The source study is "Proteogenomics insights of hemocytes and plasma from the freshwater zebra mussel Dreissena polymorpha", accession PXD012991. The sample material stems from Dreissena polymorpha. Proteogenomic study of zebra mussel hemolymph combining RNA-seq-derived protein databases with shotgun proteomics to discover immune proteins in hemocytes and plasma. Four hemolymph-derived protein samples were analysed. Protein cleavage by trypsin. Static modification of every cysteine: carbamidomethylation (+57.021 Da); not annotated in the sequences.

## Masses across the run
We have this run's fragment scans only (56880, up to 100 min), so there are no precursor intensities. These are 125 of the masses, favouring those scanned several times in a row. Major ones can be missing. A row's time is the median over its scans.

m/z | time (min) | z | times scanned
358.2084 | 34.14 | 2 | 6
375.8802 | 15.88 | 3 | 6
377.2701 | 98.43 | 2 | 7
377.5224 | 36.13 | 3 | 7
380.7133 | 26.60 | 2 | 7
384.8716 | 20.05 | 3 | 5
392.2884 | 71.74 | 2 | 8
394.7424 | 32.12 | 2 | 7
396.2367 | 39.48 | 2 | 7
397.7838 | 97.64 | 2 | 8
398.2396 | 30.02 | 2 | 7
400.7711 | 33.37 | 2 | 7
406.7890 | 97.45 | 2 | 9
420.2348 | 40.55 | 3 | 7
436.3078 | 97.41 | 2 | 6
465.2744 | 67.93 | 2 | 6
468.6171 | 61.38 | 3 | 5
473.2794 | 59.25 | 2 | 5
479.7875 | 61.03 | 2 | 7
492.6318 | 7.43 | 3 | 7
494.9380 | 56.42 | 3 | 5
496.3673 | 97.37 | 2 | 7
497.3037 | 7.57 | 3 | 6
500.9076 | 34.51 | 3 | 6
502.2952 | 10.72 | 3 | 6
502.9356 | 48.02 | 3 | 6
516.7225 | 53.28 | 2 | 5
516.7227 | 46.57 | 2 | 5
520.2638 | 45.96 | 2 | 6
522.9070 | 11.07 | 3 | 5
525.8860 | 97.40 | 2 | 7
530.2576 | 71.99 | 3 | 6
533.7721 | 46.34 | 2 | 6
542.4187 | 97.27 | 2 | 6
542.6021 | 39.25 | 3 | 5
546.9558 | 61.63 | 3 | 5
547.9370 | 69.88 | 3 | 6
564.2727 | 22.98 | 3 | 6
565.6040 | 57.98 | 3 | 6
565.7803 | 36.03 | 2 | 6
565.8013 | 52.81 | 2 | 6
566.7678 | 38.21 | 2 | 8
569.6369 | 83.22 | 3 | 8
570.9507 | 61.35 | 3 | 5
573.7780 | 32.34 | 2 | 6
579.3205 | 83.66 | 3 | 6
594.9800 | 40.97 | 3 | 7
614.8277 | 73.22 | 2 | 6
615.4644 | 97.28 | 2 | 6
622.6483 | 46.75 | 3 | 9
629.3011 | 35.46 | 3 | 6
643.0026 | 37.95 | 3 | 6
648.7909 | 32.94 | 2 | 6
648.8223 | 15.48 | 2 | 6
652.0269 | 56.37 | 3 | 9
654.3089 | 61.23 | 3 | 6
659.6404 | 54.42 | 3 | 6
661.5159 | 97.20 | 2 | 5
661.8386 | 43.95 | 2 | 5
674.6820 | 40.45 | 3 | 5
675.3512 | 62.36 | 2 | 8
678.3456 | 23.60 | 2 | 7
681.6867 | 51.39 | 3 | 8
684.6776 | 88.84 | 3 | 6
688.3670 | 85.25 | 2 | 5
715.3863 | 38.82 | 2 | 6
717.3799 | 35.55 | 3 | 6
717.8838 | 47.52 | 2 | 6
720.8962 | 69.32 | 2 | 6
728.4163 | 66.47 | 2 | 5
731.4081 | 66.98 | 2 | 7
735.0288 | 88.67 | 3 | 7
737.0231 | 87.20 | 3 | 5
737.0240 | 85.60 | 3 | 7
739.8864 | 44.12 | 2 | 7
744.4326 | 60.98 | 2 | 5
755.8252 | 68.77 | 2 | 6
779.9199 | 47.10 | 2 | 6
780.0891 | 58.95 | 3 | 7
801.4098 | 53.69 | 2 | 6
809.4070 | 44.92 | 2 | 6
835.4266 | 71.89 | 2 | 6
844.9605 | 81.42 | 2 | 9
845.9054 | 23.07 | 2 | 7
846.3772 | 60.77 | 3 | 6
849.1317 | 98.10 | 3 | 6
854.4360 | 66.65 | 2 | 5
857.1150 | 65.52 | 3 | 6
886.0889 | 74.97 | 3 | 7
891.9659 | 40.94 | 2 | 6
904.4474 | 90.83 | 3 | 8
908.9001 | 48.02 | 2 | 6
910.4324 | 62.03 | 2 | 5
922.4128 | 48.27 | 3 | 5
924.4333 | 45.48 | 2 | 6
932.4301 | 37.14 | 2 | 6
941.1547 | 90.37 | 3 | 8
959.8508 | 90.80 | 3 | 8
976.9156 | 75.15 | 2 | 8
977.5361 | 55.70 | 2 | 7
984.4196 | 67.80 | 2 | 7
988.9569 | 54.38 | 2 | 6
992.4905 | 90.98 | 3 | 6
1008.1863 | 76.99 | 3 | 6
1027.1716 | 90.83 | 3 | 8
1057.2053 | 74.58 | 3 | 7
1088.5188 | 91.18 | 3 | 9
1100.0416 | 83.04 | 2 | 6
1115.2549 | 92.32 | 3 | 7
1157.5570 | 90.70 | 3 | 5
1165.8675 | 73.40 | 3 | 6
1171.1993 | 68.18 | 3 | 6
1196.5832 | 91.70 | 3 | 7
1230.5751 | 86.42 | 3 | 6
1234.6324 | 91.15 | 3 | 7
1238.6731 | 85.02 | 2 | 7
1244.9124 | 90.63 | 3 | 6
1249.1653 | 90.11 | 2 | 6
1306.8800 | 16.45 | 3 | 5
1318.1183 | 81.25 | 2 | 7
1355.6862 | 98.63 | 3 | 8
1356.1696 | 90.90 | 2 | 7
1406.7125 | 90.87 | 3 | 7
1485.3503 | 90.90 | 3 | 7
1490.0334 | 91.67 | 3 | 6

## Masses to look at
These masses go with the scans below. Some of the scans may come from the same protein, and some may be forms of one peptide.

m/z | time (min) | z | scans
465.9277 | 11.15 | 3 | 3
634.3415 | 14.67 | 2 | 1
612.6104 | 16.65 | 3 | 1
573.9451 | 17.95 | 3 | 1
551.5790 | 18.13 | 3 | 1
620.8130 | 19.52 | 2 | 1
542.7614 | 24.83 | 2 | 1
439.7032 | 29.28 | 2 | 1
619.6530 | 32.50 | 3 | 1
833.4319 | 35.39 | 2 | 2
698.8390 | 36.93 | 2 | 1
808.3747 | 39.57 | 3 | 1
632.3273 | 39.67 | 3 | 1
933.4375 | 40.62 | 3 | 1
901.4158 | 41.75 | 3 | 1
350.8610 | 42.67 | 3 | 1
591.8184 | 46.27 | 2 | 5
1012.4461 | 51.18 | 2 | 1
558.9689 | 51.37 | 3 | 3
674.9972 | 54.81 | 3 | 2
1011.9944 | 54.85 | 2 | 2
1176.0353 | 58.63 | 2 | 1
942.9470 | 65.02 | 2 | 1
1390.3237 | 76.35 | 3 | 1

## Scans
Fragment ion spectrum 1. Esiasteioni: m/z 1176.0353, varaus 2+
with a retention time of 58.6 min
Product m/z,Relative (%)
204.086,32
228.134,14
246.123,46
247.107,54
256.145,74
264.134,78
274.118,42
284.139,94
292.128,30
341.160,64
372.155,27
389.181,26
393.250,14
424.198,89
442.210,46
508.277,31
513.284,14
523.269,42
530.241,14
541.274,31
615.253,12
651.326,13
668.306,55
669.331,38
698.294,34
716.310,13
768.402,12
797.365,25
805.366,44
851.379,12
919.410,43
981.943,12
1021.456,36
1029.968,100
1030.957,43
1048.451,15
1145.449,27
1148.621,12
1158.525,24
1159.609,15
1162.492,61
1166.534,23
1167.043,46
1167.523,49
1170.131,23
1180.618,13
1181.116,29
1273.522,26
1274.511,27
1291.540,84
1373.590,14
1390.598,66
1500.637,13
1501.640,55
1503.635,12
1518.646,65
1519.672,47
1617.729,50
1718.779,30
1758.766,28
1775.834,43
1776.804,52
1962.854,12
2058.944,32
Sequence: QYPWGTVQVENENHCDFVK selected as M+1
Certainty: secure
Lower-ranked matches: none in contention
From: Septin (DPMN_159526, A0A9D4IMX2)
Marked peaks: 228.134: VQ internal; 256.145: PW-CO internal; 264.134: a2; 274.118: b2-H2O; 284.139: PW internal; 292.128: b2; 341.160: PWG internal; 372.155: b3-NH3; 389.181: b3; 393.250: y3; 442.210: PWGT internal; 508.277: y4; 541.274: PWGTV internal; 615.253: b5-NH3; 668.306: y5; 669.331: PWGTVQ internal; 716.310: b6-NH3; 805.366: y6; 851.379: y14-NH3++; 919.410: y7; 1021.456: y17-NH3++; 1029.968: y17++; 1048.451: y8; 1162.492: y9; 1166.534: p-H2O++; 1167.043: p-H2O++ M+1; 1273.522: y10-H2O; 1274.511: y10-NH3; 1291.540: y10; 1373.590: y11-NH3; 1390.598: y11; 1500.637: y12-H2O; 1501.640: y12-NH3; 1518.646: y12; 1617.729: y13; 1718.779: y14; 1758.766: y15-NH3; 2058.944: y17

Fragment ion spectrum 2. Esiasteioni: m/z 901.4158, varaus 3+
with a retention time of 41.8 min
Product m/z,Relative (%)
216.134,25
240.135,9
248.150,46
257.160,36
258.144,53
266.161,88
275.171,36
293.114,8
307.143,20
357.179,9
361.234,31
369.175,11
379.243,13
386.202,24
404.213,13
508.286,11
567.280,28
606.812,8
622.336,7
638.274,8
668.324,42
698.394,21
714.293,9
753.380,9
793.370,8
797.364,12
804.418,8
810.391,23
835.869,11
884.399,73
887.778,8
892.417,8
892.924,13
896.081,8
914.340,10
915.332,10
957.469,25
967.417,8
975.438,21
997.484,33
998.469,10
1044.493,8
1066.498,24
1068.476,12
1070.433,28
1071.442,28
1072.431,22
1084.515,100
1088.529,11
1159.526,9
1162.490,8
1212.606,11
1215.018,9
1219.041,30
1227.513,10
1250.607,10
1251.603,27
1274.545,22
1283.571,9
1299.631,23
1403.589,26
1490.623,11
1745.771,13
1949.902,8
Sequence: HKLENMGFSDDESKSLSETYEQK
Certainty: secure
Lower-ranked matches: none in contention
From: Septin (DPMN_159526, A0A9D4IMX2)
Marked peaks: 216.134: SK internal; 248.150: b2-H2O; 257.160: y2-H2O; 258.144: y2-NH3; 266.161: b2; 275.171: y2; 293.114: YE internal; 357.179: LEN internal; 361.234: b3-H2O; 379.243: b3; 386.202: y3-H2O; 404.213: y3; 508.286: b4; 567.280: y4; 606.812: y10++; 622.336: b5; 668.324: y5; 753.380: b6; 793.370: b7-NH3; 797.364: y6; 810.391: b7; 884.399: y7; 957.469: b8; 975.438: y17++; 997.484: y8; 1044.493: b9; 1066.498: y9-H2O; 1068.476: b19++; 1084.515: y9; 1159.526: b10; 1162.490: y20++; 1212.606: y10; 1219.041: y21++; 1274.545: b11; 1299.631: y11; 1403.589: b12; 1490.623: b13; 1745.771: y15

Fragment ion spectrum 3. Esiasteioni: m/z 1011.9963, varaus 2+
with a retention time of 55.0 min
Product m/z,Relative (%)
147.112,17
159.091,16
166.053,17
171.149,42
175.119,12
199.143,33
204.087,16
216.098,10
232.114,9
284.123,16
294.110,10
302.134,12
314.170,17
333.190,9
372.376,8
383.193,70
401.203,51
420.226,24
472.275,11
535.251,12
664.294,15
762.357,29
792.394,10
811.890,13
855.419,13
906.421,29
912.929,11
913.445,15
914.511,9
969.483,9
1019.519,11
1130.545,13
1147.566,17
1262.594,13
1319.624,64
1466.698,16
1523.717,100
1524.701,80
Sequence: VVDSVGFGDQINKEDSWK
Certainty: secure
Lower-ranked matches: none in contention
From: Septin (DPMN_159526, A0A9D4IMX2)
Marked peaks: 147.112: y1; 159.091: imm W; 171.149: a2; 199.143: b2; 284.123: VDS-H2O internal; 302.134: VDS internal; 314.170: b3; 333.190: y2; 383.193: b4-H2O; 401.203: b4; 420.226: y3; 535.251: y4; 664.294: y5; 762.357: y13++; 792.394: y6; 811.890: y14++; 855.419: y15++; 906.421: y7; 912.929: y16++; 1019.519: y8; 1130.545: y9-NH3; 1147.566: y9; 1262.594: y10; 1319.624: y11; 1466.698: y12; 1523.717: y13

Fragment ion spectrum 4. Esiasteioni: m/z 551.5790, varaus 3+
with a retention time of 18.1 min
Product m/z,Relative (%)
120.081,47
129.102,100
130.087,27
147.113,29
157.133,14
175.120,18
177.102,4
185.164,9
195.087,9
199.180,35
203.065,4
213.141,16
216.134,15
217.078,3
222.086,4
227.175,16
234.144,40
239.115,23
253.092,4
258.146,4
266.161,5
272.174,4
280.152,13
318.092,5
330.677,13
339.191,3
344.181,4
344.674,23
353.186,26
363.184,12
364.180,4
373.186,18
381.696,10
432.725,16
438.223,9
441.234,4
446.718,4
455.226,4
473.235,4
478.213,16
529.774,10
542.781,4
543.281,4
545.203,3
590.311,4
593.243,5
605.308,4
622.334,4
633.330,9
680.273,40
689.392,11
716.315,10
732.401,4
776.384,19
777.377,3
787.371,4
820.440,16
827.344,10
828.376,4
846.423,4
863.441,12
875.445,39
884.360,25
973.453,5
Sequence: HKLENM(+15.99)GFSDDESK
Certainty: secure
Lower-ranked matches: none in contention
From: Septin (DPMN_159526, A0A9D4IMX2)
Marked peaks: 120.081: imm F; 129.102: y1-H2O; 130.087: y1-NH3; 147.113: y1; 216.134: y2-H2O; 234.144: y2; 266.161: b2; 318.092: SDD internal; 363.184: y3; 478.213: y4; 593.243: y5; 605.308: b5-NH3; 622.334: b5; 680.273: y6; 827.344: y7; 884.360: y8; 973.453: b8

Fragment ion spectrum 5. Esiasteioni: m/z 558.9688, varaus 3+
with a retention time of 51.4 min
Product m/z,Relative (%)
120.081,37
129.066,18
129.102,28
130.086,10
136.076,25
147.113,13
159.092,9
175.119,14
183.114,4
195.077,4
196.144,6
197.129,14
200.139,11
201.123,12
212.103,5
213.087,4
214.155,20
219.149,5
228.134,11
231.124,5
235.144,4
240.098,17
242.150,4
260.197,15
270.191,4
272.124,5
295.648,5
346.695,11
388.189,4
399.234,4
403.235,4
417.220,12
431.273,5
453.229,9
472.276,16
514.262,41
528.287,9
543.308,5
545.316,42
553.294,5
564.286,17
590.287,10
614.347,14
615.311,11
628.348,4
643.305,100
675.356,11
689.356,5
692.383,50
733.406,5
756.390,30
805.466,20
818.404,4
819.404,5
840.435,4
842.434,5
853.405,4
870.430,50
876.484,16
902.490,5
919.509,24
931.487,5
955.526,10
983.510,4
Sequence: RLEDEINLFNQRK
Certainty: secure
Lower-ranked matches: none in contention
From: Septin (DPMN_159526, A0A9D4IMX2)
Marked peaks: 120.081: imm F; 129.102: y1-H2O; 130.086: y1-NH3; 147.113: y1; 200.139: IN-CO internal; 228.134: IN internal; 270.191: b2; 346.695: y5++; 399.234: b3; 403.235: y6++; 431.273: y3; 514.262: b4; 528.287: y4-NH3; 545.316: y4; 553.294: p-NH3+++; 615.311: a5; 643.305: b5; 675.356: y5-NH3; 692.383: y5; 756.390: b6; 805.466: y6; 842.434: a7; 853.405: b7-NH3; 870.430: b7; 902.490: y7-NH3; 919.509: y7; 955.526: a8; 983.510: b8

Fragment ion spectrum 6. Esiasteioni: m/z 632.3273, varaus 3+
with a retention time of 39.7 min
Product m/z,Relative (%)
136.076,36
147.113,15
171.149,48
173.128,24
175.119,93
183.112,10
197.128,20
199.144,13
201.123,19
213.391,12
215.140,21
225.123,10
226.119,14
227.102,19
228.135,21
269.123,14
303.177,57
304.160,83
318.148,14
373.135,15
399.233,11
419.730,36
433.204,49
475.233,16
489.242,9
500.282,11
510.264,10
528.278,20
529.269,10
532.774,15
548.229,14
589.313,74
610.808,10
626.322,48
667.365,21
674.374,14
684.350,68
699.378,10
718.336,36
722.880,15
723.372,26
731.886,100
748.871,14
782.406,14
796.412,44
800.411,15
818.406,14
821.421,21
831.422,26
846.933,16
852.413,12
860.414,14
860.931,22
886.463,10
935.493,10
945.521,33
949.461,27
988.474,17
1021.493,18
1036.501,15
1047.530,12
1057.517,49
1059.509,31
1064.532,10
Sequence: ELREPGRPELGLDEER
Certainty: secure
Lower-ranked matches: none in contention
From: EamA domain-containing protein (DPMN_128305, A0A9D4JWA4)
Marked peaks: 175.119: y1; 215.140: a2; 225.123: b2-H2O; 227.102: EP internal; 304.160: y2; 399.233: b3; 419.730: b7++; 433.204: y3; 500.282: a4; 510.264: b4-H2O; 528.278: b4; 529.269: y9++; 532.774: b9++; 548.229: y4; 589.313: b10++; 626.322: p-H2O+++; 674.374: b12++; 684.350: y12++; 718.336: y6; 722.880: b13-H2O++; 723.372: b13-NH3++; 731.886: b13++; 748.871: y13++; 796.412: b14++; 818.406: y14-NH3++; 821.421: b7-NH3; 831.422: y7; 852.413: b15-NH3++; 860.931: b15++; 1047.530: b9-NH3; 1057.517: y9
Probable second peptide in the scan: VVDDYNKAQEEIADQR, 3+, precursor 631.64. Ions: 199.144: b2; 303.177: y2; 489.242: y4; 860.414: y7; 988.474: y8; 1059.509: y9

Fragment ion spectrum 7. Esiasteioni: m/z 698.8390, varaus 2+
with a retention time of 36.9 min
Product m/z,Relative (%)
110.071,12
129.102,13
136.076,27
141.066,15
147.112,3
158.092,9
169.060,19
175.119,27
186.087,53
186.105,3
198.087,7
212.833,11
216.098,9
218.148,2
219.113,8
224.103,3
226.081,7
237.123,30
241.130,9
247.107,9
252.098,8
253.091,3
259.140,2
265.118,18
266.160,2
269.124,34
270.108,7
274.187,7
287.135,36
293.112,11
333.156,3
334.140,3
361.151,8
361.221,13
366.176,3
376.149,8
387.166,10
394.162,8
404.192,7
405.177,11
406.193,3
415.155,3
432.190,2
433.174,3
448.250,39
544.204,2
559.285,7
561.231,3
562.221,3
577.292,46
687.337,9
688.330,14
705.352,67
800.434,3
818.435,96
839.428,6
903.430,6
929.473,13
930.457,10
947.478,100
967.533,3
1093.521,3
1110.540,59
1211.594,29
Sequence: ANTYELQESSVR
Certainty: secure
Lower-ranked matches: none in contention
From: Septin (DPMN_159526, A0A9D4IMX2)
Marked peaks: 136.076: imm Y; 158.092: a2; 169.060: b2-NH3; 175.119: y1; 186.087: b2; 198.087: NT-H2O internal; 216.098: NT internal; 237.123: TY-CO internal; 247.107: TY-H2O internal; 259.140: a3; 265.118: TY internal; 269.124: b3-H2O; 270.108: b3-NH3; 274.187: y2; 287.135: b3; 293.112: YE internal; 361.221: y3; 376.149: TYE-H2O internal; 394.162: TYE internal; 432.190: b4-H2O; 433.174: b4-NH3; 448.250: y4; 559.285: y5-H2O; 561.231: b5-H2O; 577.292: y5; 687.337: y6-H2O; 688.330: y6-NH3; 705.352: y6; 818.435: y7; 929.473: y8-H2O; 930.457: y8-NH3; 947.478: y8; 1093.521: y9-NH3; 1110.540: y9; 1211.594: y10

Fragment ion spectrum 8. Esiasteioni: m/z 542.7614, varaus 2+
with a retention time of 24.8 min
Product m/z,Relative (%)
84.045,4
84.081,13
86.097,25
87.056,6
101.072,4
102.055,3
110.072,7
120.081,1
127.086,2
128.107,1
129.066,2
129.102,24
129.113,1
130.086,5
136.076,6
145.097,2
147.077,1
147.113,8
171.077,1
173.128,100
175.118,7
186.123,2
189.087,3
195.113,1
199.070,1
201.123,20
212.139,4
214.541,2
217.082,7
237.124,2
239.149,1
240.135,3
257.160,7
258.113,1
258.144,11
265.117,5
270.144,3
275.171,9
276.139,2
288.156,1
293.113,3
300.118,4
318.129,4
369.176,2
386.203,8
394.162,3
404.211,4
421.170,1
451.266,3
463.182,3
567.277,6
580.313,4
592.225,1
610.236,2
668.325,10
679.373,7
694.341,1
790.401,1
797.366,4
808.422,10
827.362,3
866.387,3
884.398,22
Relative to scan 2, the neutral mass is about 1617.72 Da lighter. The peaks in common include scan 2's y2, y3, y4, y5, y6 and y7.
Sequence: SLSETYEQK
Certainty: secure
Lower-ranked matches: none in contention
From: Septin (DPMN_159526, A0A9D4IMX2)
Marked peaks: 84.045: imm E-H2O; 84.081: imm K-NH3; 86.097: imm L/I; 101.072: imm Q; 102.055: imm E; 129.102: y1-H2O; 130.086: y1-NH3; 136.076: imm Y; 147.113: y1; 173.128: a2; 189.087: SE-CO internal; 199.070: SE-H2O internal; 201.123: b2; 217.082: SE internal; 237.124: TY-CO internal; 257.160: y2-H2O; 258.144: y2-NH3; 265.117: TY internal; 270.144: b3-H2O; 275.171: y2; 288.156: b3; 293.113: YE internal; 300.118: SET-H2O internal; 318.129: SET internal; 386.203: y3-H2O; 394.162: ETY internal; 404.211: y3; 421.170: YEQ internal; 567.277: y4; 668.325: y5; 797.366: y6; 866.387: y7-H2O; 884.398: y7

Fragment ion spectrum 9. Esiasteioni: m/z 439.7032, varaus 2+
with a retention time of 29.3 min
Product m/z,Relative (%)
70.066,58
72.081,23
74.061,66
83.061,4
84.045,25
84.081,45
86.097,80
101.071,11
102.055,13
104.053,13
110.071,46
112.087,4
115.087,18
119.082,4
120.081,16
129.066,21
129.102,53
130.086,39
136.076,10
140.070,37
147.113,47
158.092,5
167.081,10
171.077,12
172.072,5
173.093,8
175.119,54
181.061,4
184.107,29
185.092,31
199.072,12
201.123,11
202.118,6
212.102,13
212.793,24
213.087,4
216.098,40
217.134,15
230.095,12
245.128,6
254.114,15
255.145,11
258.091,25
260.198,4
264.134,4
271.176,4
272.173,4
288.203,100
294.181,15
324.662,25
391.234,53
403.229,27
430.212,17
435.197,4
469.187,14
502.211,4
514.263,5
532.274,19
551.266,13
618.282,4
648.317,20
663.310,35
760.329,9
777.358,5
Sequence: TNMEDLR
Certainty: probable
Lower-ranked matches: none in contention
From: Septin (DPMN_159526, A0A9D4IMX2)
Marked peaks: 74.061: a1; 84.045: imm E-H2O; 86.097: imm L/I; 102.055: imm E; 104.053: imm M; 112.087: imm R-NH3; 158.092: y1-NH3; 175.119: y1; 199.072: b2-NH3; 216.098: b2; 271.176: y2-NH3; 288.203: y2; 403.229: y3; 514.263: y4-H2O; 532.274: y4; 663.310: y5; 760.329: y6-NH3; 777.358: y6

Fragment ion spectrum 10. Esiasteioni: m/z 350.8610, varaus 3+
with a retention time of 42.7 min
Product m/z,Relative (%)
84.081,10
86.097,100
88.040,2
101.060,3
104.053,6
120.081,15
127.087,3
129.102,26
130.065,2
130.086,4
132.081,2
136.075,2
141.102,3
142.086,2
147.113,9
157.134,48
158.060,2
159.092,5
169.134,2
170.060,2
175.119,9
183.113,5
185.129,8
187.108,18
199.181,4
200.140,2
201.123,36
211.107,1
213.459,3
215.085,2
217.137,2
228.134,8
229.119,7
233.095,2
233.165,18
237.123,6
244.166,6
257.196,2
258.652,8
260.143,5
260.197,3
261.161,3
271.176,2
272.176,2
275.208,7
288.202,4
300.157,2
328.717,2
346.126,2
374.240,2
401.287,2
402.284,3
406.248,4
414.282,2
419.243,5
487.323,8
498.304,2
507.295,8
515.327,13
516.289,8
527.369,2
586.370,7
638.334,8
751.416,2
Sequence: ALDLMTMKK
Certainty: secure
Lower-ranked matches: none in contention
From: Septin (DPMN_159526, A0A9D4IMX2)
Marked peaks: 84.081: imm K-NH3; 86.097: imm L/I; 88.040: imm D; 104.053: imm M; 129.102: y1-H2O; 130.086: y1-NH3; 147.113: y1; 157.134: a2; 185.129: b2; 201.123: LD-CO internal; 215.085: MT-H2O internal; 229.119: LD internal; 233.095: MT internal; 257.196: y2-H2O; 260.143: MK internal; 275.208: y2; 300.157: b3; 406.248: y3; 507.295: y4; 638.334: y5; 751.416: y6

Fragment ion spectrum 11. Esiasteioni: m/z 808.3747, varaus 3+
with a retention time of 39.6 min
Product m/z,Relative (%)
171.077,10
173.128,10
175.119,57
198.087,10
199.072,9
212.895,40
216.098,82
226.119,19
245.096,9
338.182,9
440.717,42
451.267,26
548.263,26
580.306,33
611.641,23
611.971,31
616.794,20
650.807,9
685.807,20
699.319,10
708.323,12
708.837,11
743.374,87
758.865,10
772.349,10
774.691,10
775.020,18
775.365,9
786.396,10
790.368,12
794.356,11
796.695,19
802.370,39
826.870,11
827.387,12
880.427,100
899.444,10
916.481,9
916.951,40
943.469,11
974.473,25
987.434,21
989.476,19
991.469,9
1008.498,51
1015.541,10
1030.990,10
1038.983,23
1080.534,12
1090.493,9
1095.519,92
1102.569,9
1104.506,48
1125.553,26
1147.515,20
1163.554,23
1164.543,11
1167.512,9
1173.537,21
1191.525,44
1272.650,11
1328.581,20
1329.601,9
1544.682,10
Sequence: TNMEDLRETTHSQHYELYR
Certainty: secure
Lower-ranked matches: none in contention
From: Septin (DPMN_159526, A0A9D4IMX2)
Marked peaks: 175.119: y1; 198.087: b2-H2O; 199.072: b2-NH3; 216.098: b2; 338.182: y2; 440.717: y6++; 451.267: y3; 548.263: y8++; 580.306: y4; 616.794: y9++; 699.319: b12-H2O++; 708.323: b12++; 708.837: y11-H2O++; 743.374: y5; 772.349: b13++; 774.691: y18+++; 775.020: y18+++ M+1; 802.370: p-H2O+++; 880.427: y6; 916.951: y14++; 974.473: y15++; 991.469: y7-NH3; 1008.498: y7; 1038.983: y16++; 1090.493: b9; 1095.519: y8; 1104.506: y17++; 1173.537: b10-H2O; 1191.525: b10; 1328.581: b11

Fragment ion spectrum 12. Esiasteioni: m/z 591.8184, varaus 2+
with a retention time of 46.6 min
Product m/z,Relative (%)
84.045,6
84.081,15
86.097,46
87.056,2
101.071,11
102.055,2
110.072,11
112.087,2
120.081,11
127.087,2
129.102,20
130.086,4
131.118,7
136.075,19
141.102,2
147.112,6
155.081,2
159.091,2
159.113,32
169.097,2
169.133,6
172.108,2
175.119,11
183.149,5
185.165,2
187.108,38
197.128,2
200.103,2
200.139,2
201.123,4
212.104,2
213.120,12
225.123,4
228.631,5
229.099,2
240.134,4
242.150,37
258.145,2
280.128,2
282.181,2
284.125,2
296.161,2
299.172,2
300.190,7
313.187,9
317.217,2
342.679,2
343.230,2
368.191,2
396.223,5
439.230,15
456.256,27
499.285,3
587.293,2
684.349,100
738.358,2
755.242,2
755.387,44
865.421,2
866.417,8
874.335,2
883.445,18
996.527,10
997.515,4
Sequence: SVLQAPMPPSR
Certainty: secure
Lower-ranked matches: none in contention
From: Septin (DPMN_159526, A0A9D4IMX2)
Marked peaks: 84.045: imm Q-NH3; 86.097: imm L/I; 101.071: imm Q; 112.087: imm R-NH3; 159.113: a2; 169.097: b2-H2O; 172.108: QA-CO internal; 175.119: y1; 187.108: b2; 200.103: QA internal; 229.099: PM internal; 242.150: LQ internal; 282.181: b3-H2O; 300.190: b3; 313.187: LQA internal; 342.679: y6++; 439.230: y4-NH3; 456.256: y4; 499.285: b5; 587.293: y5; 684.349: y6; 738.358: y7-NH3; 755.387: y7; 866.417: y8-NH3; 883.445: y8; 996.527: y9

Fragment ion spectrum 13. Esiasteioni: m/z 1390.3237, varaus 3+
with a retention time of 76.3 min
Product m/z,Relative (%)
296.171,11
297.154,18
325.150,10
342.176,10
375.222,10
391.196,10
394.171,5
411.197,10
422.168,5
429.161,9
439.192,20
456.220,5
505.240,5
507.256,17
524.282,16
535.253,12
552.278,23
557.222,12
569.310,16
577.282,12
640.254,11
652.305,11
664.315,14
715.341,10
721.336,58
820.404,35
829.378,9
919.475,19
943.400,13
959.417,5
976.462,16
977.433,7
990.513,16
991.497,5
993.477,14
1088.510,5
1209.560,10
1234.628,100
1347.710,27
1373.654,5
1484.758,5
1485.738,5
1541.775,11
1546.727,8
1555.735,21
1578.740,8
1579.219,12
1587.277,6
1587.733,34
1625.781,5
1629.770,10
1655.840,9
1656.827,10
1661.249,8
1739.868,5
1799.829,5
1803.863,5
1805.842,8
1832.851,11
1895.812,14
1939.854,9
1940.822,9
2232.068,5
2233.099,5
Sequence: ANGVNIYNFPTDDQTVADTNNVM(+15.99)N(+0.98)GHLPFAVVGSSDEVK selected as M+2
Certainty: favoured
Lower-ranked matches: none in contention
From: Septin (DPMN_159526, A0A9D4IMX2), if the peptide is right
Marked peaks: 325.150: b4-NH3; 342.176: b4; 375.222: y3; 391.196: NIY internal; 429.161: PTDD internal; 439.192: b5-NH3; 456.220: b5; 505.240: NIYN internal; 552.278: b6-NH3; 557.222: PTDDQ internal; 569.310: b6; 577.282: y5; 664.315: y6; 715.341: b7-NH3; 721.336: y7; 820.404: y8; 829.378: b8-NH3; 919.475: y9; 976.462: b9-NH3; 990.513: y10; 993.477: b9; 1209.560: y23++; 1234.628: y12; 1347.710: y13; 1373.654: y26++; 1484.758: y14; 1541.775: y15; 1555.735: y30-CH4SO++; 1578.740: y30-H2O++; 1579.219: y30-NH3++; 1587.733: y30++; 1656.827: y16; 1661.249: y31++; 1739.868: y17-CH4SO; 1799.829: y33++; 1803.863: y17; 2232.068: y21

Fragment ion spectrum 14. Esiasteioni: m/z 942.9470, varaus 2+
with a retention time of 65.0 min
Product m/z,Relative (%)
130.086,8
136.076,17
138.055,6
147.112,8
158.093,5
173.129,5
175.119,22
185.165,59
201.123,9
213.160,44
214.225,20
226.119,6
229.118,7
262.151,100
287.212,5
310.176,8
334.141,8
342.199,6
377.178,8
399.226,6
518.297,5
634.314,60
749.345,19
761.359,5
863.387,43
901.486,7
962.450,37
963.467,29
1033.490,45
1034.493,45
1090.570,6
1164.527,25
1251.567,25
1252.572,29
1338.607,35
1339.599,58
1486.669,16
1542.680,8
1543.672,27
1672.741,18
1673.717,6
Sequence: LVEGFSSMAVNDGSLDSR selected as M+1
Certainty: secure
Lower-ranked matches: none in contention
From: Uncharacterized protein (DPMN_117003, A0A9D4KP16)
Marked peaks: 158.093: y1-NH3; 173.129: SL-CO internal; 175.119: y1; 185.165: a2; 201.123: SL internal; 213.160: b2; 229.118: VE internal; 262.151: y2; 334.141: EGF internal; 342.199: b3; 377.178: y3; 399.226: b4; 634.314: y6; 749.345: y7; 863.387: y8; 962.450: y9; 1033.490: y10; 1034.493: y10 M+1; 1164.527: y11; 1251.567: y12; 1252.572: y12 M+1; 1338.607: y13; 1339.599: y13 M+1; 1542.680: y15; 1543.672: y15 M+1

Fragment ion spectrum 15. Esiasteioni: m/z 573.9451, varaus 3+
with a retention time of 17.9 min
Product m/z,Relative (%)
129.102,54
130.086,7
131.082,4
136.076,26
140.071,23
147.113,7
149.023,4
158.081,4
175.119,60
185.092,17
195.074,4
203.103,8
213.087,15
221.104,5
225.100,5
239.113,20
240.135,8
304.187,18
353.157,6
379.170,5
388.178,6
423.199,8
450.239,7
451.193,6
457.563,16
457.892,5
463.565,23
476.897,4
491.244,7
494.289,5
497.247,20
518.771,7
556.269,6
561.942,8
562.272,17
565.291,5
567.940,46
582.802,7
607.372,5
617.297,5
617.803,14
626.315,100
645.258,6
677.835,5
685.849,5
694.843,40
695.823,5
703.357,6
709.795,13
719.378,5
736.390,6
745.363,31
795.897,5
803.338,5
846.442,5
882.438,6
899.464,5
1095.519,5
Sequence: ETTHSQHYELYRR
Certainty: secure
Lower-ranked matches: none in contention
From: Septin (DPMN_159526, A0A9D4IMX2)
Marked peaks: 136.076: imm Y; 175.119: y1; 203.103: a2; 213.087: b2-H2O; 221.104: TH-H2O internal; 225.100: HS internal; 239.113: TH internal; 304.187: y4++; 353.157: HSQ internal; 450.239: y6++; 451.193: b4-H2O; 463.565: y10+++; 494.289: y3; 497.247: y11+++; 518.771: y7++; 567.940: p-H2O+++; 582.802: y8++; 607.372: y4; 617.803: y9-NH3++; 626.315: y9++; 685.849: y10-H2O++; 694.843: y10++; 719.378: y5-NH3; 745.363: y11++; 795.897: y12++; 803.338: b7-H2O; 882.438: y6-NH3; 899.464: y6

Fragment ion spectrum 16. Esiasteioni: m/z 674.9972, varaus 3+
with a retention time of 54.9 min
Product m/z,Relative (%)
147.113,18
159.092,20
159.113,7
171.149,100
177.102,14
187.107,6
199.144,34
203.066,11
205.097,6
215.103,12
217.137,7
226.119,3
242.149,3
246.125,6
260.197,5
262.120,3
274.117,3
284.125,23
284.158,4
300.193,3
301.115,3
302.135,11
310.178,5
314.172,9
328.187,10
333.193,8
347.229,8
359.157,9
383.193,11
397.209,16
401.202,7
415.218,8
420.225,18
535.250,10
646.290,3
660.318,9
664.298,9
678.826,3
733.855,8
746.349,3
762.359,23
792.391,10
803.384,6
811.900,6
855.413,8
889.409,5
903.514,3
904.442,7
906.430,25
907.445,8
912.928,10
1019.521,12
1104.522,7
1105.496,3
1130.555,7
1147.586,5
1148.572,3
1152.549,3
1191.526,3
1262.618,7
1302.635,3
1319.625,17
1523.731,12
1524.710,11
The same neutral mass as scan 3, in a different charge state and at about the same time. Shared peaks include scan 3's y9, y10, y11, y13, y13++, y14++, y15++ and y16++.
Sequence: VVDSVGFGDQINKEDSWK
Certainty: secure
Lower-ranked matches: none in contention
From: Septin (DPMN_159526, A0A9D4IMX2)
Marked peaks: 147.113: y1; 159.092: imm W; 159.113: SV-CO internal; 171.149: a2; 177.102: GF-CO internal; 187.107: SV internal; 199.144: b2; 203.066: DS internal; 205.097: GF internal; 215.103: VD internal; 242.149: QI internal; 246.125: SW-CO internal; 262.120: GFG internal; 274.117: SW internal; 284.125: VDS-H2O internal; 301.115: GDQ internal; 302.135: VDS internal; 314.172: b3; 333.193: y2; 359.157: DSVG internal; 383.193: b4-H2O; 401.202: b4; 420.225: y3; 535.250: y4; 646.290: y5-H2O; 660.318: y11++; 664.298: y5; 733.855: y12++; 762.359: y13++; 792.391: y6; 803.384: y14-NH3++; 811.900: y14++; 855.413: y15++; 889.409: y7-NH3; 906.430: y7; 912.928: y16++; 1019.521: y8; 1130.555: y9-NH3; 1147.586: y9; 1262.618: y10; 1319.625: y11; 1523.731: y13

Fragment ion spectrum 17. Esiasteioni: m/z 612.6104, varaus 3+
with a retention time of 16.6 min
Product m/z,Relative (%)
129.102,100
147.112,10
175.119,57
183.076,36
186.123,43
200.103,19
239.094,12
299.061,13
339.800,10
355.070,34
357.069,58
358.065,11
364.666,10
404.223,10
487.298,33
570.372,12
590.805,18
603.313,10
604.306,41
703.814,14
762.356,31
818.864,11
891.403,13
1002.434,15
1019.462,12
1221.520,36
Sequence: AQTEGKSDQECDAQIR
Certainty: secure
Lower-ranked matches: none in contention
From: E3 ubiquitin-protein ligase CHIP (DPMN_024257, A0A9D4RCI9)
Marked peaks: 175.119: y1; 183.076: b2-NH3; 186.123: GK internal; 200.103: b2; 487.298: y4; 703.814: y12++; 762.356: y6; 818.864: y14++; 891.403: y7; 1002.434: y8-NH3; 1019.462: y8; 1221.520: y10

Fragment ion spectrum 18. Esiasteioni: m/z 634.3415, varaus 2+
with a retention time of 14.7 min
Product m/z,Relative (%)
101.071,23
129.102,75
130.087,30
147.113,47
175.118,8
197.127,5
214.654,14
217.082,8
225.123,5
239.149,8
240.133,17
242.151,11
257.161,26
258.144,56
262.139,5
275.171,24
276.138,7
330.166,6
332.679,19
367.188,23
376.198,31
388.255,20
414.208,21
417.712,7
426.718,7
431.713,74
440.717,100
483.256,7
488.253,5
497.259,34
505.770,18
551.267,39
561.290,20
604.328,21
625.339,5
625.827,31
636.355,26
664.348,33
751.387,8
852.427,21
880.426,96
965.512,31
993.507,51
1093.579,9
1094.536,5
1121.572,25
Sequence: RQEHISELQK
Certainty: secure
Lower-ranked matches: none in contention
From: Septin (DPMN_159526, A0A9D4IMX2)
Marked peaks: 101.071: imm Q; 129.102: y1-H2O; 130.087: y1-NH3; 147.113: y1; 217.082: SE internal; 242.151: LQ internal; 257.161: y2-H2O; 258.144: y2-NH3; 275.171: y2; 330.166: ISE internal; 332.679: b5++; 367.188: b6-H2O++; 376.198: b6++; 388.255: y3; 414.208: b3; 431.713: b7-H2O++; 440.717: b7++; 483.256: y8-H2O++; 488.253: b8-H2O++; 497.259: b8++; 551.267: b4; 561.290: b9++; 604.328: y5; 625.339: p-H2O++; 625.827: p-NH3++; 636.355: a5; 664.348: b5; 751.387: b6; 852.427: a7; 880.426: b7; 965.512: y8-H2O; 993.507: b8; 1093.579: y9-H2O; 1094.536: y9-NH3; 1121.572: b9

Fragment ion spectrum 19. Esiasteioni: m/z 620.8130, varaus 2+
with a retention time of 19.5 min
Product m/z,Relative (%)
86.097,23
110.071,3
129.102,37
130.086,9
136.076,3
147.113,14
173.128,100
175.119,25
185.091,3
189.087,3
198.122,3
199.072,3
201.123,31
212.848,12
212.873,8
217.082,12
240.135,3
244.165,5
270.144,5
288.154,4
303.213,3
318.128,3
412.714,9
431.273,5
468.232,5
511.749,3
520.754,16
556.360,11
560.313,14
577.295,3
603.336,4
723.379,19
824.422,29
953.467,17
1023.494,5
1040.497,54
Relative to scan 8, the neutral mass is about 156.10 Da heavier. Recurring here: scan 8's b2 and b3. Shifted by that mass: that scan's y1 to 303.213 (y2 here), y2 to 431.273 (y3 here), y3 to 560.313 (y4 here), y4 to 723.379 (y5 here), y5 to 824.422 (y6 here).
Sequence: SLSETYEQKR
Certainty: secure
Lower-ranked matches: none in contention
From: Septin (DPMN_159526, A0A9D4IMX2)
Marked peaks: 86.097: imm L/I; 136.076: imm Y; 173.128: a2; 175.119: y1; 189.087: SE-CO internal; 199.072: SE-H2O internal; 201.123: b2; 217.082: SE internal; 270.144: b3-H2O; 288.154: b3; 303.213: y2; 318.128: SET internal; 412.714: y6++; 431.273: y3; 468.232: y7-H2O++; 511.749: y8-H2O++; 520.754: y8++; 560.313: y4; 577.295: y9++; 723.379: y5; 824.422: y6; 953.467: y7; 1040.497: y8

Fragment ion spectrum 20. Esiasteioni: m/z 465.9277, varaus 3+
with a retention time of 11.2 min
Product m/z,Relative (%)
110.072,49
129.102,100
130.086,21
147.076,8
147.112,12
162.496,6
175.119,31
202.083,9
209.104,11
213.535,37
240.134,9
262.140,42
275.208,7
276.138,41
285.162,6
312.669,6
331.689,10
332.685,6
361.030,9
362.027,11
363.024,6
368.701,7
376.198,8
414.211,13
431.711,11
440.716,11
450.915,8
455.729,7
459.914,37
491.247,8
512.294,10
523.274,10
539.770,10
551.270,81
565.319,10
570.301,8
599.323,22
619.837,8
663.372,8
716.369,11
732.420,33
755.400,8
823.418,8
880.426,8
Compared with scan 18, this peptide measures about 128.09 Da heavier. Shared peaks include that scan's b3, b4, b5++, b6++, b7, b7++ and y1. Moved by the same mass: that scan's y5 to 732.420 (y6 here).
Sequence: RQEHISELQKK
Certainty: secure
Lower-ranked matches: none in contention
From: Septin (DPMN_159526, A0A9D4IMX2)
Marked peaks: 110.072: imm H; 129.102: y1-H2O; 130.086: y1-NH3; 147.112: y1; 275.208: y2; 276.138: b4++; 285.162: b2; 332.685: b5++; 376.198: b6++; 414.211: b3; 431.711: b7-H2O++; 440.716: b7++; 523.274: a4; 551.270: b4; 732.420: y6; 880.426: b7

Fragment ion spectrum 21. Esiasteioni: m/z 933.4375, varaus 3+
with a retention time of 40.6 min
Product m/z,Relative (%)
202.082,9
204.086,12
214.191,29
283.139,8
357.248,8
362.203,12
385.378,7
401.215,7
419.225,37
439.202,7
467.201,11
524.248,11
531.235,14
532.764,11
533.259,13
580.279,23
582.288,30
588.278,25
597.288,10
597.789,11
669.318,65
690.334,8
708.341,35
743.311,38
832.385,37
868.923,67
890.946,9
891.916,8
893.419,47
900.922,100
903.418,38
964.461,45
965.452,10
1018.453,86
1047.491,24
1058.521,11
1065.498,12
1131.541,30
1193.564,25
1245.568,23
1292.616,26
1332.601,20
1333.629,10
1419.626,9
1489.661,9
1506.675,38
Sequence: SNQHLQGQATQVSSSNIDAYSYGSQK
Certainty: secure
Lower-ranked matches: none in contention
From: Uncharacterized protein (DPMN_117003, A0A9D4KP16)
Marked peaks: 202.082: b2; 283.139: y5-NH3++; 362.203: y3; 401.215: y4-H2O; 419.225: y4; 439.202: a4; 467.201: b4; 524.248: b10-H2O++; 533.259: b10++; 580.279: b5; 582.288: y5; 588.278: b11-H2O++; 597.288: b11++; 597.789: b11++ M+1; 669.318: y6; 690.334: b13++; 708.341: b6; 832.385: y7; 890.946: b17++; 893.419: b8; 903.418: y8; 964.461: b9; 1018.453: y9; 1047.491: b10-H2O; 1065.498: b10; 1131.541: y10; 1193.564: b11; 1245.568: y11; 1292.616: b12; 1332.601: y12; 1419.626: y13; 1489.661: y14-NH3; 1506.675: y14

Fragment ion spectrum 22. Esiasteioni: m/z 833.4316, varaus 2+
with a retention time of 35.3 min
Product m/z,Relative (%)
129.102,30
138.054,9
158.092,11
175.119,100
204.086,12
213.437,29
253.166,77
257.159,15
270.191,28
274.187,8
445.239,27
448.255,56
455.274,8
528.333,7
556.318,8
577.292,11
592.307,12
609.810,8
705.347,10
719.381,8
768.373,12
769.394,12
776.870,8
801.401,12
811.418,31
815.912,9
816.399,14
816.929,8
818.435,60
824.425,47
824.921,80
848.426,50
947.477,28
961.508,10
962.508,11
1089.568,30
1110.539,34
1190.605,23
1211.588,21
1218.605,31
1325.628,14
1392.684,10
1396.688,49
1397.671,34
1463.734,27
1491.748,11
Relative to scan 7, this peptide measures about 269.19 Da heavier. Recurring here: scan 7's y2, y4, y5, y6, y7, y8, y9 and y10. Moved by the same mass: that scan's b2 to 455.274 (b4 here), b3 to 556.318 (b5 here).
Sequence: LRANTYELQESSVR
Certainty: secure
Lower-ranked matches: none in contention
From: Septin (DPMN_159526, A0A9D4IMX2)
Marked peaks: 158.092: y1-NH3; 175.119: y1; 253.166: b2-NH3; 257.159: y2-NH3; 270.191: b2; 274.187: y2; 448.255: y4; 455.274: b4; 556.318: b5; 577.292: y5; 609.810: b10++; 705.347: y6; 719.381: b6; 768.373: y13-NH3++; 801.401: y7-NH3; 818.435: y7; 824.425: p-H2O++; 824.921: p-NH3++; 848.426: b7; 947.477: y8; 961.508: b8; 962.508: b8 M+1; 1089.568: b9; 1110.539: y9; 1211.588: y10; 1218.605: b10; 1325.628: y11; 1392.684: b12; 1396.688: y12; 1491.748: b13

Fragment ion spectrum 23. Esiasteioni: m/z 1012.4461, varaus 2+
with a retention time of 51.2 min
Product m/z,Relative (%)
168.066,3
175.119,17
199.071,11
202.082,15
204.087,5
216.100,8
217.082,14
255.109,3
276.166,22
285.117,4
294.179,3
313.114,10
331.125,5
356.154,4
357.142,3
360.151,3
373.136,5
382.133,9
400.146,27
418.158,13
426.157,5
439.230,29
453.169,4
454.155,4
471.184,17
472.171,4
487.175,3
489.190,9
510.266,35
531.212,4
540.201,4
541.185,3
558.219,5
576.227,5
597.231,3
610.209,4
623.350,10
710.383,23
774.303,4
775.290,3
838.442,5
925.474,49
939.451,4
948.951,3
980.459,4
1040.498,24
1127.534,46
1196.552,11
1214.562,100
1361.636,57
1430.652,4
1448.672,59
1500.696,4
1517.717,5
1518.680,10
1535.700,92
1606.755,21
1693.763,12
Sequence: DTNSASSFSSDSQSLAYTR
Certainty: secure
Lower-ranked matches: none in contention
From: Uncharacterized protein (DPMN_117003, A0A9D4KP16)
Marked peaks: 175.119: y1; 199.071: b2-H2O; 202.082: NS internal; 216.100: TN internal; 217.082: b2; 276.166: y2; 313.114: b3-H2O; 331.125: b3; 360.151: NSAS internal; 400.146: b4-H2O; 418.158: b4; 439.230: y3; 471.184: b5-H2O; 472.171: b5-NH3; 489.190: b5; 510.266: y4; 558.219: b6-H2O; 576.227: b6; 623.350: y5; 710.383: y6; 838.442: y7; 925.474: y8; 1040.498: y9; 1127.534: y10; 1196.552: y11-H2O; 1214.562: y11; 1361.636: y12; 1430.652: y13-H2O; 1448.672: y13; 1518.680: y14-NH3; 1535.700: y14; 1693.763: y16

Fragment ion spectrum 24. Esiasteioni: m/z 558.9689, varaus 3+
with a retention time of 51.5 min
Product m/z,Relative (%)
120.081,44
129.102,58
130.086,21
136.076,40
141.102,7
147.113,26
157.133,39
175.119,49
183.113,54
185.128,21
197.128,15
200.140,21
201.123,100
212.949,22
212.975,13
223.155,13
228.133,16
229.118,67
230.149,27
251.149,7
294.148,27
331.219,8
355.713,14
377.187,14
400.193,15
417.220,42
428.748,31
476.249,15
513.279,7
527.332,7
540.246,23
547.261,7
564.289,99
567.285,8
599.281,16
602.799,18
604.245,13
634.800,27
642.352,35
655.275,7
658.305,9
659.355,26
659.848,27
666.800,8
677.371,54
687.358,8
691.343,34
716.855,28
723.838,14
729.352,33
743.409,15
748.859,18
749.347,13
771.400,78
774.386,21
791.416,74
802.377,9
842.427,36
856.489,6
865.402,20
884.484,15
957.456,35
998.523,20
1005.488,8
Sequence: KRLEDEINLFNQR
Certainty: secure
Lower-ranked matches: none in contention
From: Septin (DPMN_159526, A0A9D4IMX2)
Marked peaks: 120.081: imm F; 175.119: y1; 400.193: y3-NH3; 417.220: y3; 527.332: b4; 547.261: y4-NH3; 564.289: y4; 642.352: b5; 677.371: y5; 743.409: a6; 771.400: b6; 774.386: y6-NH3; 791.416: y6; 856.489: a7; 884.484: b7; 998.523: b8

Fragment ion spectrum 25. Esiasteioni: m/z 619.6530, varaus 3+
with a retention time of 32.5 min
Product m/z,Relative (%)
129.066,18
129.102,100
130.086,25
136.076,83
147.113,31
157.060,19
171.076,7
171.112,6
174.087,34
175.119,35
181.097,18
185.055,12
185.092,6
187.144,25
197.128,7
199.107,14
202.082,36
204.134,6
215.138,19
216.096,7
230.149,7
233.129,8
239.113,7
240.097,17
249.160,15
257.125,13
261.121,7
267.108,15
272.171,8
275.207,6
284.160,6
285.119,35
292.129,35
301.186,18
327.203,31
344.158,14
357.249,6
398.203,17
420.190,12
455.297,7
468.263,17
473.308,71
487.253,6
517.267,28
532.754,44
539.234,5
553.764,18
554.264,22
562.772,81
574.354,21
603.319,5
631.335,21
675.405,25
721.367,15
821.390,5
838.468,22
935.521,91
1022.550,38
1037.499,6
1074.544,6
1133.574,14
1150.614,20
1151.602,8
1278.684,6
Sequence: NSTLYQQSPYTTPTKK
Certainty: secure
Lower-ranked matches: none in contention
From: Uncharacterized protein (DPMN_117003, A0A9D4KP16)
Marked peaks: 129.102: y1-H2O; 130.086: y1-NH3; 136.076: imm Y; 147.113: y1; 171.112: TP-CO internal; 174.087: a2; 181.097: TP-H2O internal; 185.055: b2-NH3; 185.092: SP internal; 187.144: TL-CO internal; 197.128: TL-H2O internal; 199.107: TP internal; 202.082: b2; 215.138: TL internal; 216.096: QS internal; 230.149: TK internal; 233.129: PY-CO internal; 257.125: QQ internal; 261.121: PY internal; 275.207: y2; 285.119: b3-H2O; 292.129: YQ internal; 327.203: PTK internal; 344.158: QQS internal; 398.203: b4-H2O; 420.190: YQQ internal; 455.297: y4-H2O; 468.263: y8++; 473.308: y4; 574.354: y5; 675.405: y6; 721.367: y12++; 838.468: y7; 935.521: y8; 1022.550: y9; 1133.574: y10-NH3; 1150.614: y10; 1278.684: y11

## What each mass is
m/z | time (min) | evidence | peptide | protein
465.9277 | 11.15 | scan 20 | RQEHISELQKK | Septin (A0A9D4IMX2)
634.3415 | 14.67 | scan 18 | RQEHISELQK | Septin (A0A9D4IMX2)
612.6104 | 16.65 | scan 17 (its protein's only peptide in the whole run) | AQTEGKSDQECDAQIR | E3 ubiquitin-protein ligase CHIP (A0A9D4RCI9) (rests on one peptide)
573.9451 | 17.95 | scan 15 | ETTHSQHYELYRR | Septin (A0A9D4IMX2)
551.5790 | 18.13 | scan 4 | HKLENM(+15.99)GFSDDESK | Septin (A0A9D4IMX2)
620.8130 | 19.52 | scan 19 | SLSETYEQKR | Septin (A0A9D4IMX2)
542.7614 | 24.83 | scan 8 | SLSETYEQK | Septin (A0A9D4IMX2)
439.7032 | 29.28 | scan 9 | TNMEDLR | Septin (A0A9D4IMX2)
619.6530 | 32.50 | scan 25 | NSTLYQQSPYTTPTKK | Uncharacterized protein (A0A9D4KP16)
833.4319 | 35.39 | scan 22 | LRANTYELQESSVR | Septin (A0A9D4IMX2)
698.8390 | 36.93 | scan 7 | ANTYELQESSVR | Septin (A0A9D4IMX2)
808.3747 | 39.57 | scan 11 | TNMEDLRETTHSQHYELYR | Septin (A0A9D4IMX2)
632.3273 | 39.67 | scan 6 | ELREPGRPELGLDEER | EamA domain-containing protein (A0A9D4JWA4)
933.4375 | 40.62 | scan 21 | SNQHLQGQATQVSSSNIDAYSYGSQK | Uncharacterized protein (A0A9D4KP16)
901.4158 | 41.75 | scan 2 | HKLENMGFSDDESKSLSETYEQK | Septin (A0A9D4IMX2)
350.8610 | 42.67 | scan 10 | ALDLMTMKK | Septin (A0A9D4IMX2)
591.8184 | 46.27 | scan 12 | SVLQAPMPPSR | Septin (A0A9D4IMX2)
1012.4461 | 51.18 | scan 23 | DTNSASSFSSDSQSLAYTR | Uncharacterized protein (A0A9D4KP16)
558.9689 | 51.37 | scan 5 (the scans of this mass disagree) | RLEDEINLFNQRK | Septin (A0A9D4IMX2)
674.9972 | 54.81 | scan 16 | VVDSVGFGDQINKEDSWK | Septin (A0A9D4IMX2)
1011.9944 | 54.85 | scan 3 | VVDSVGFGDQINKEDSWK | Septin (A0A9D4IMX2)
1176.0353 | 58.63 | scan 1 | QYPWGTVQVENENHCDFVK selected as M+1 | Septin (A0A9D4IMX2)
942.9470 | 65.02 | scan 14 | LVEGFSSMAVNDGSLDSR selected as M+1 | Uncharacterized protein (A0A9D4KP16)
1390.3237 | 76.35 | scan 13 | ANGVNIYNFPTDDQTVADTNNVM(+15.99)N(+0.98)GHLPFAVVGSSDEVK selected as M+2 (uncertain) | Septin (A0A9D4IMX2), if the peptide is right

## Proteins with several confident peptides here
- Scans 1, 2, 3, 4, 5, 7, 8, 9, 10, 11, 12, 15, 16, 18, 19, 20, 22 and 24: 17 peptides of Septin (DPMN_159526, A0A9D4IMX2). These scans cover residues 19-29, 103-116, 121-138, 186-194, 277-295, 303-356 and 405-418 of its 433 residues. Scan 13 may belong here too.
- Scans 14, 21, 23 and 25: 4 peptides of Uncharacterized protein (DPMN_117003, A0A9D4KP16). These scans cover residues 27-42, 68-93, 299-317 and 434-451 of its 850 residues.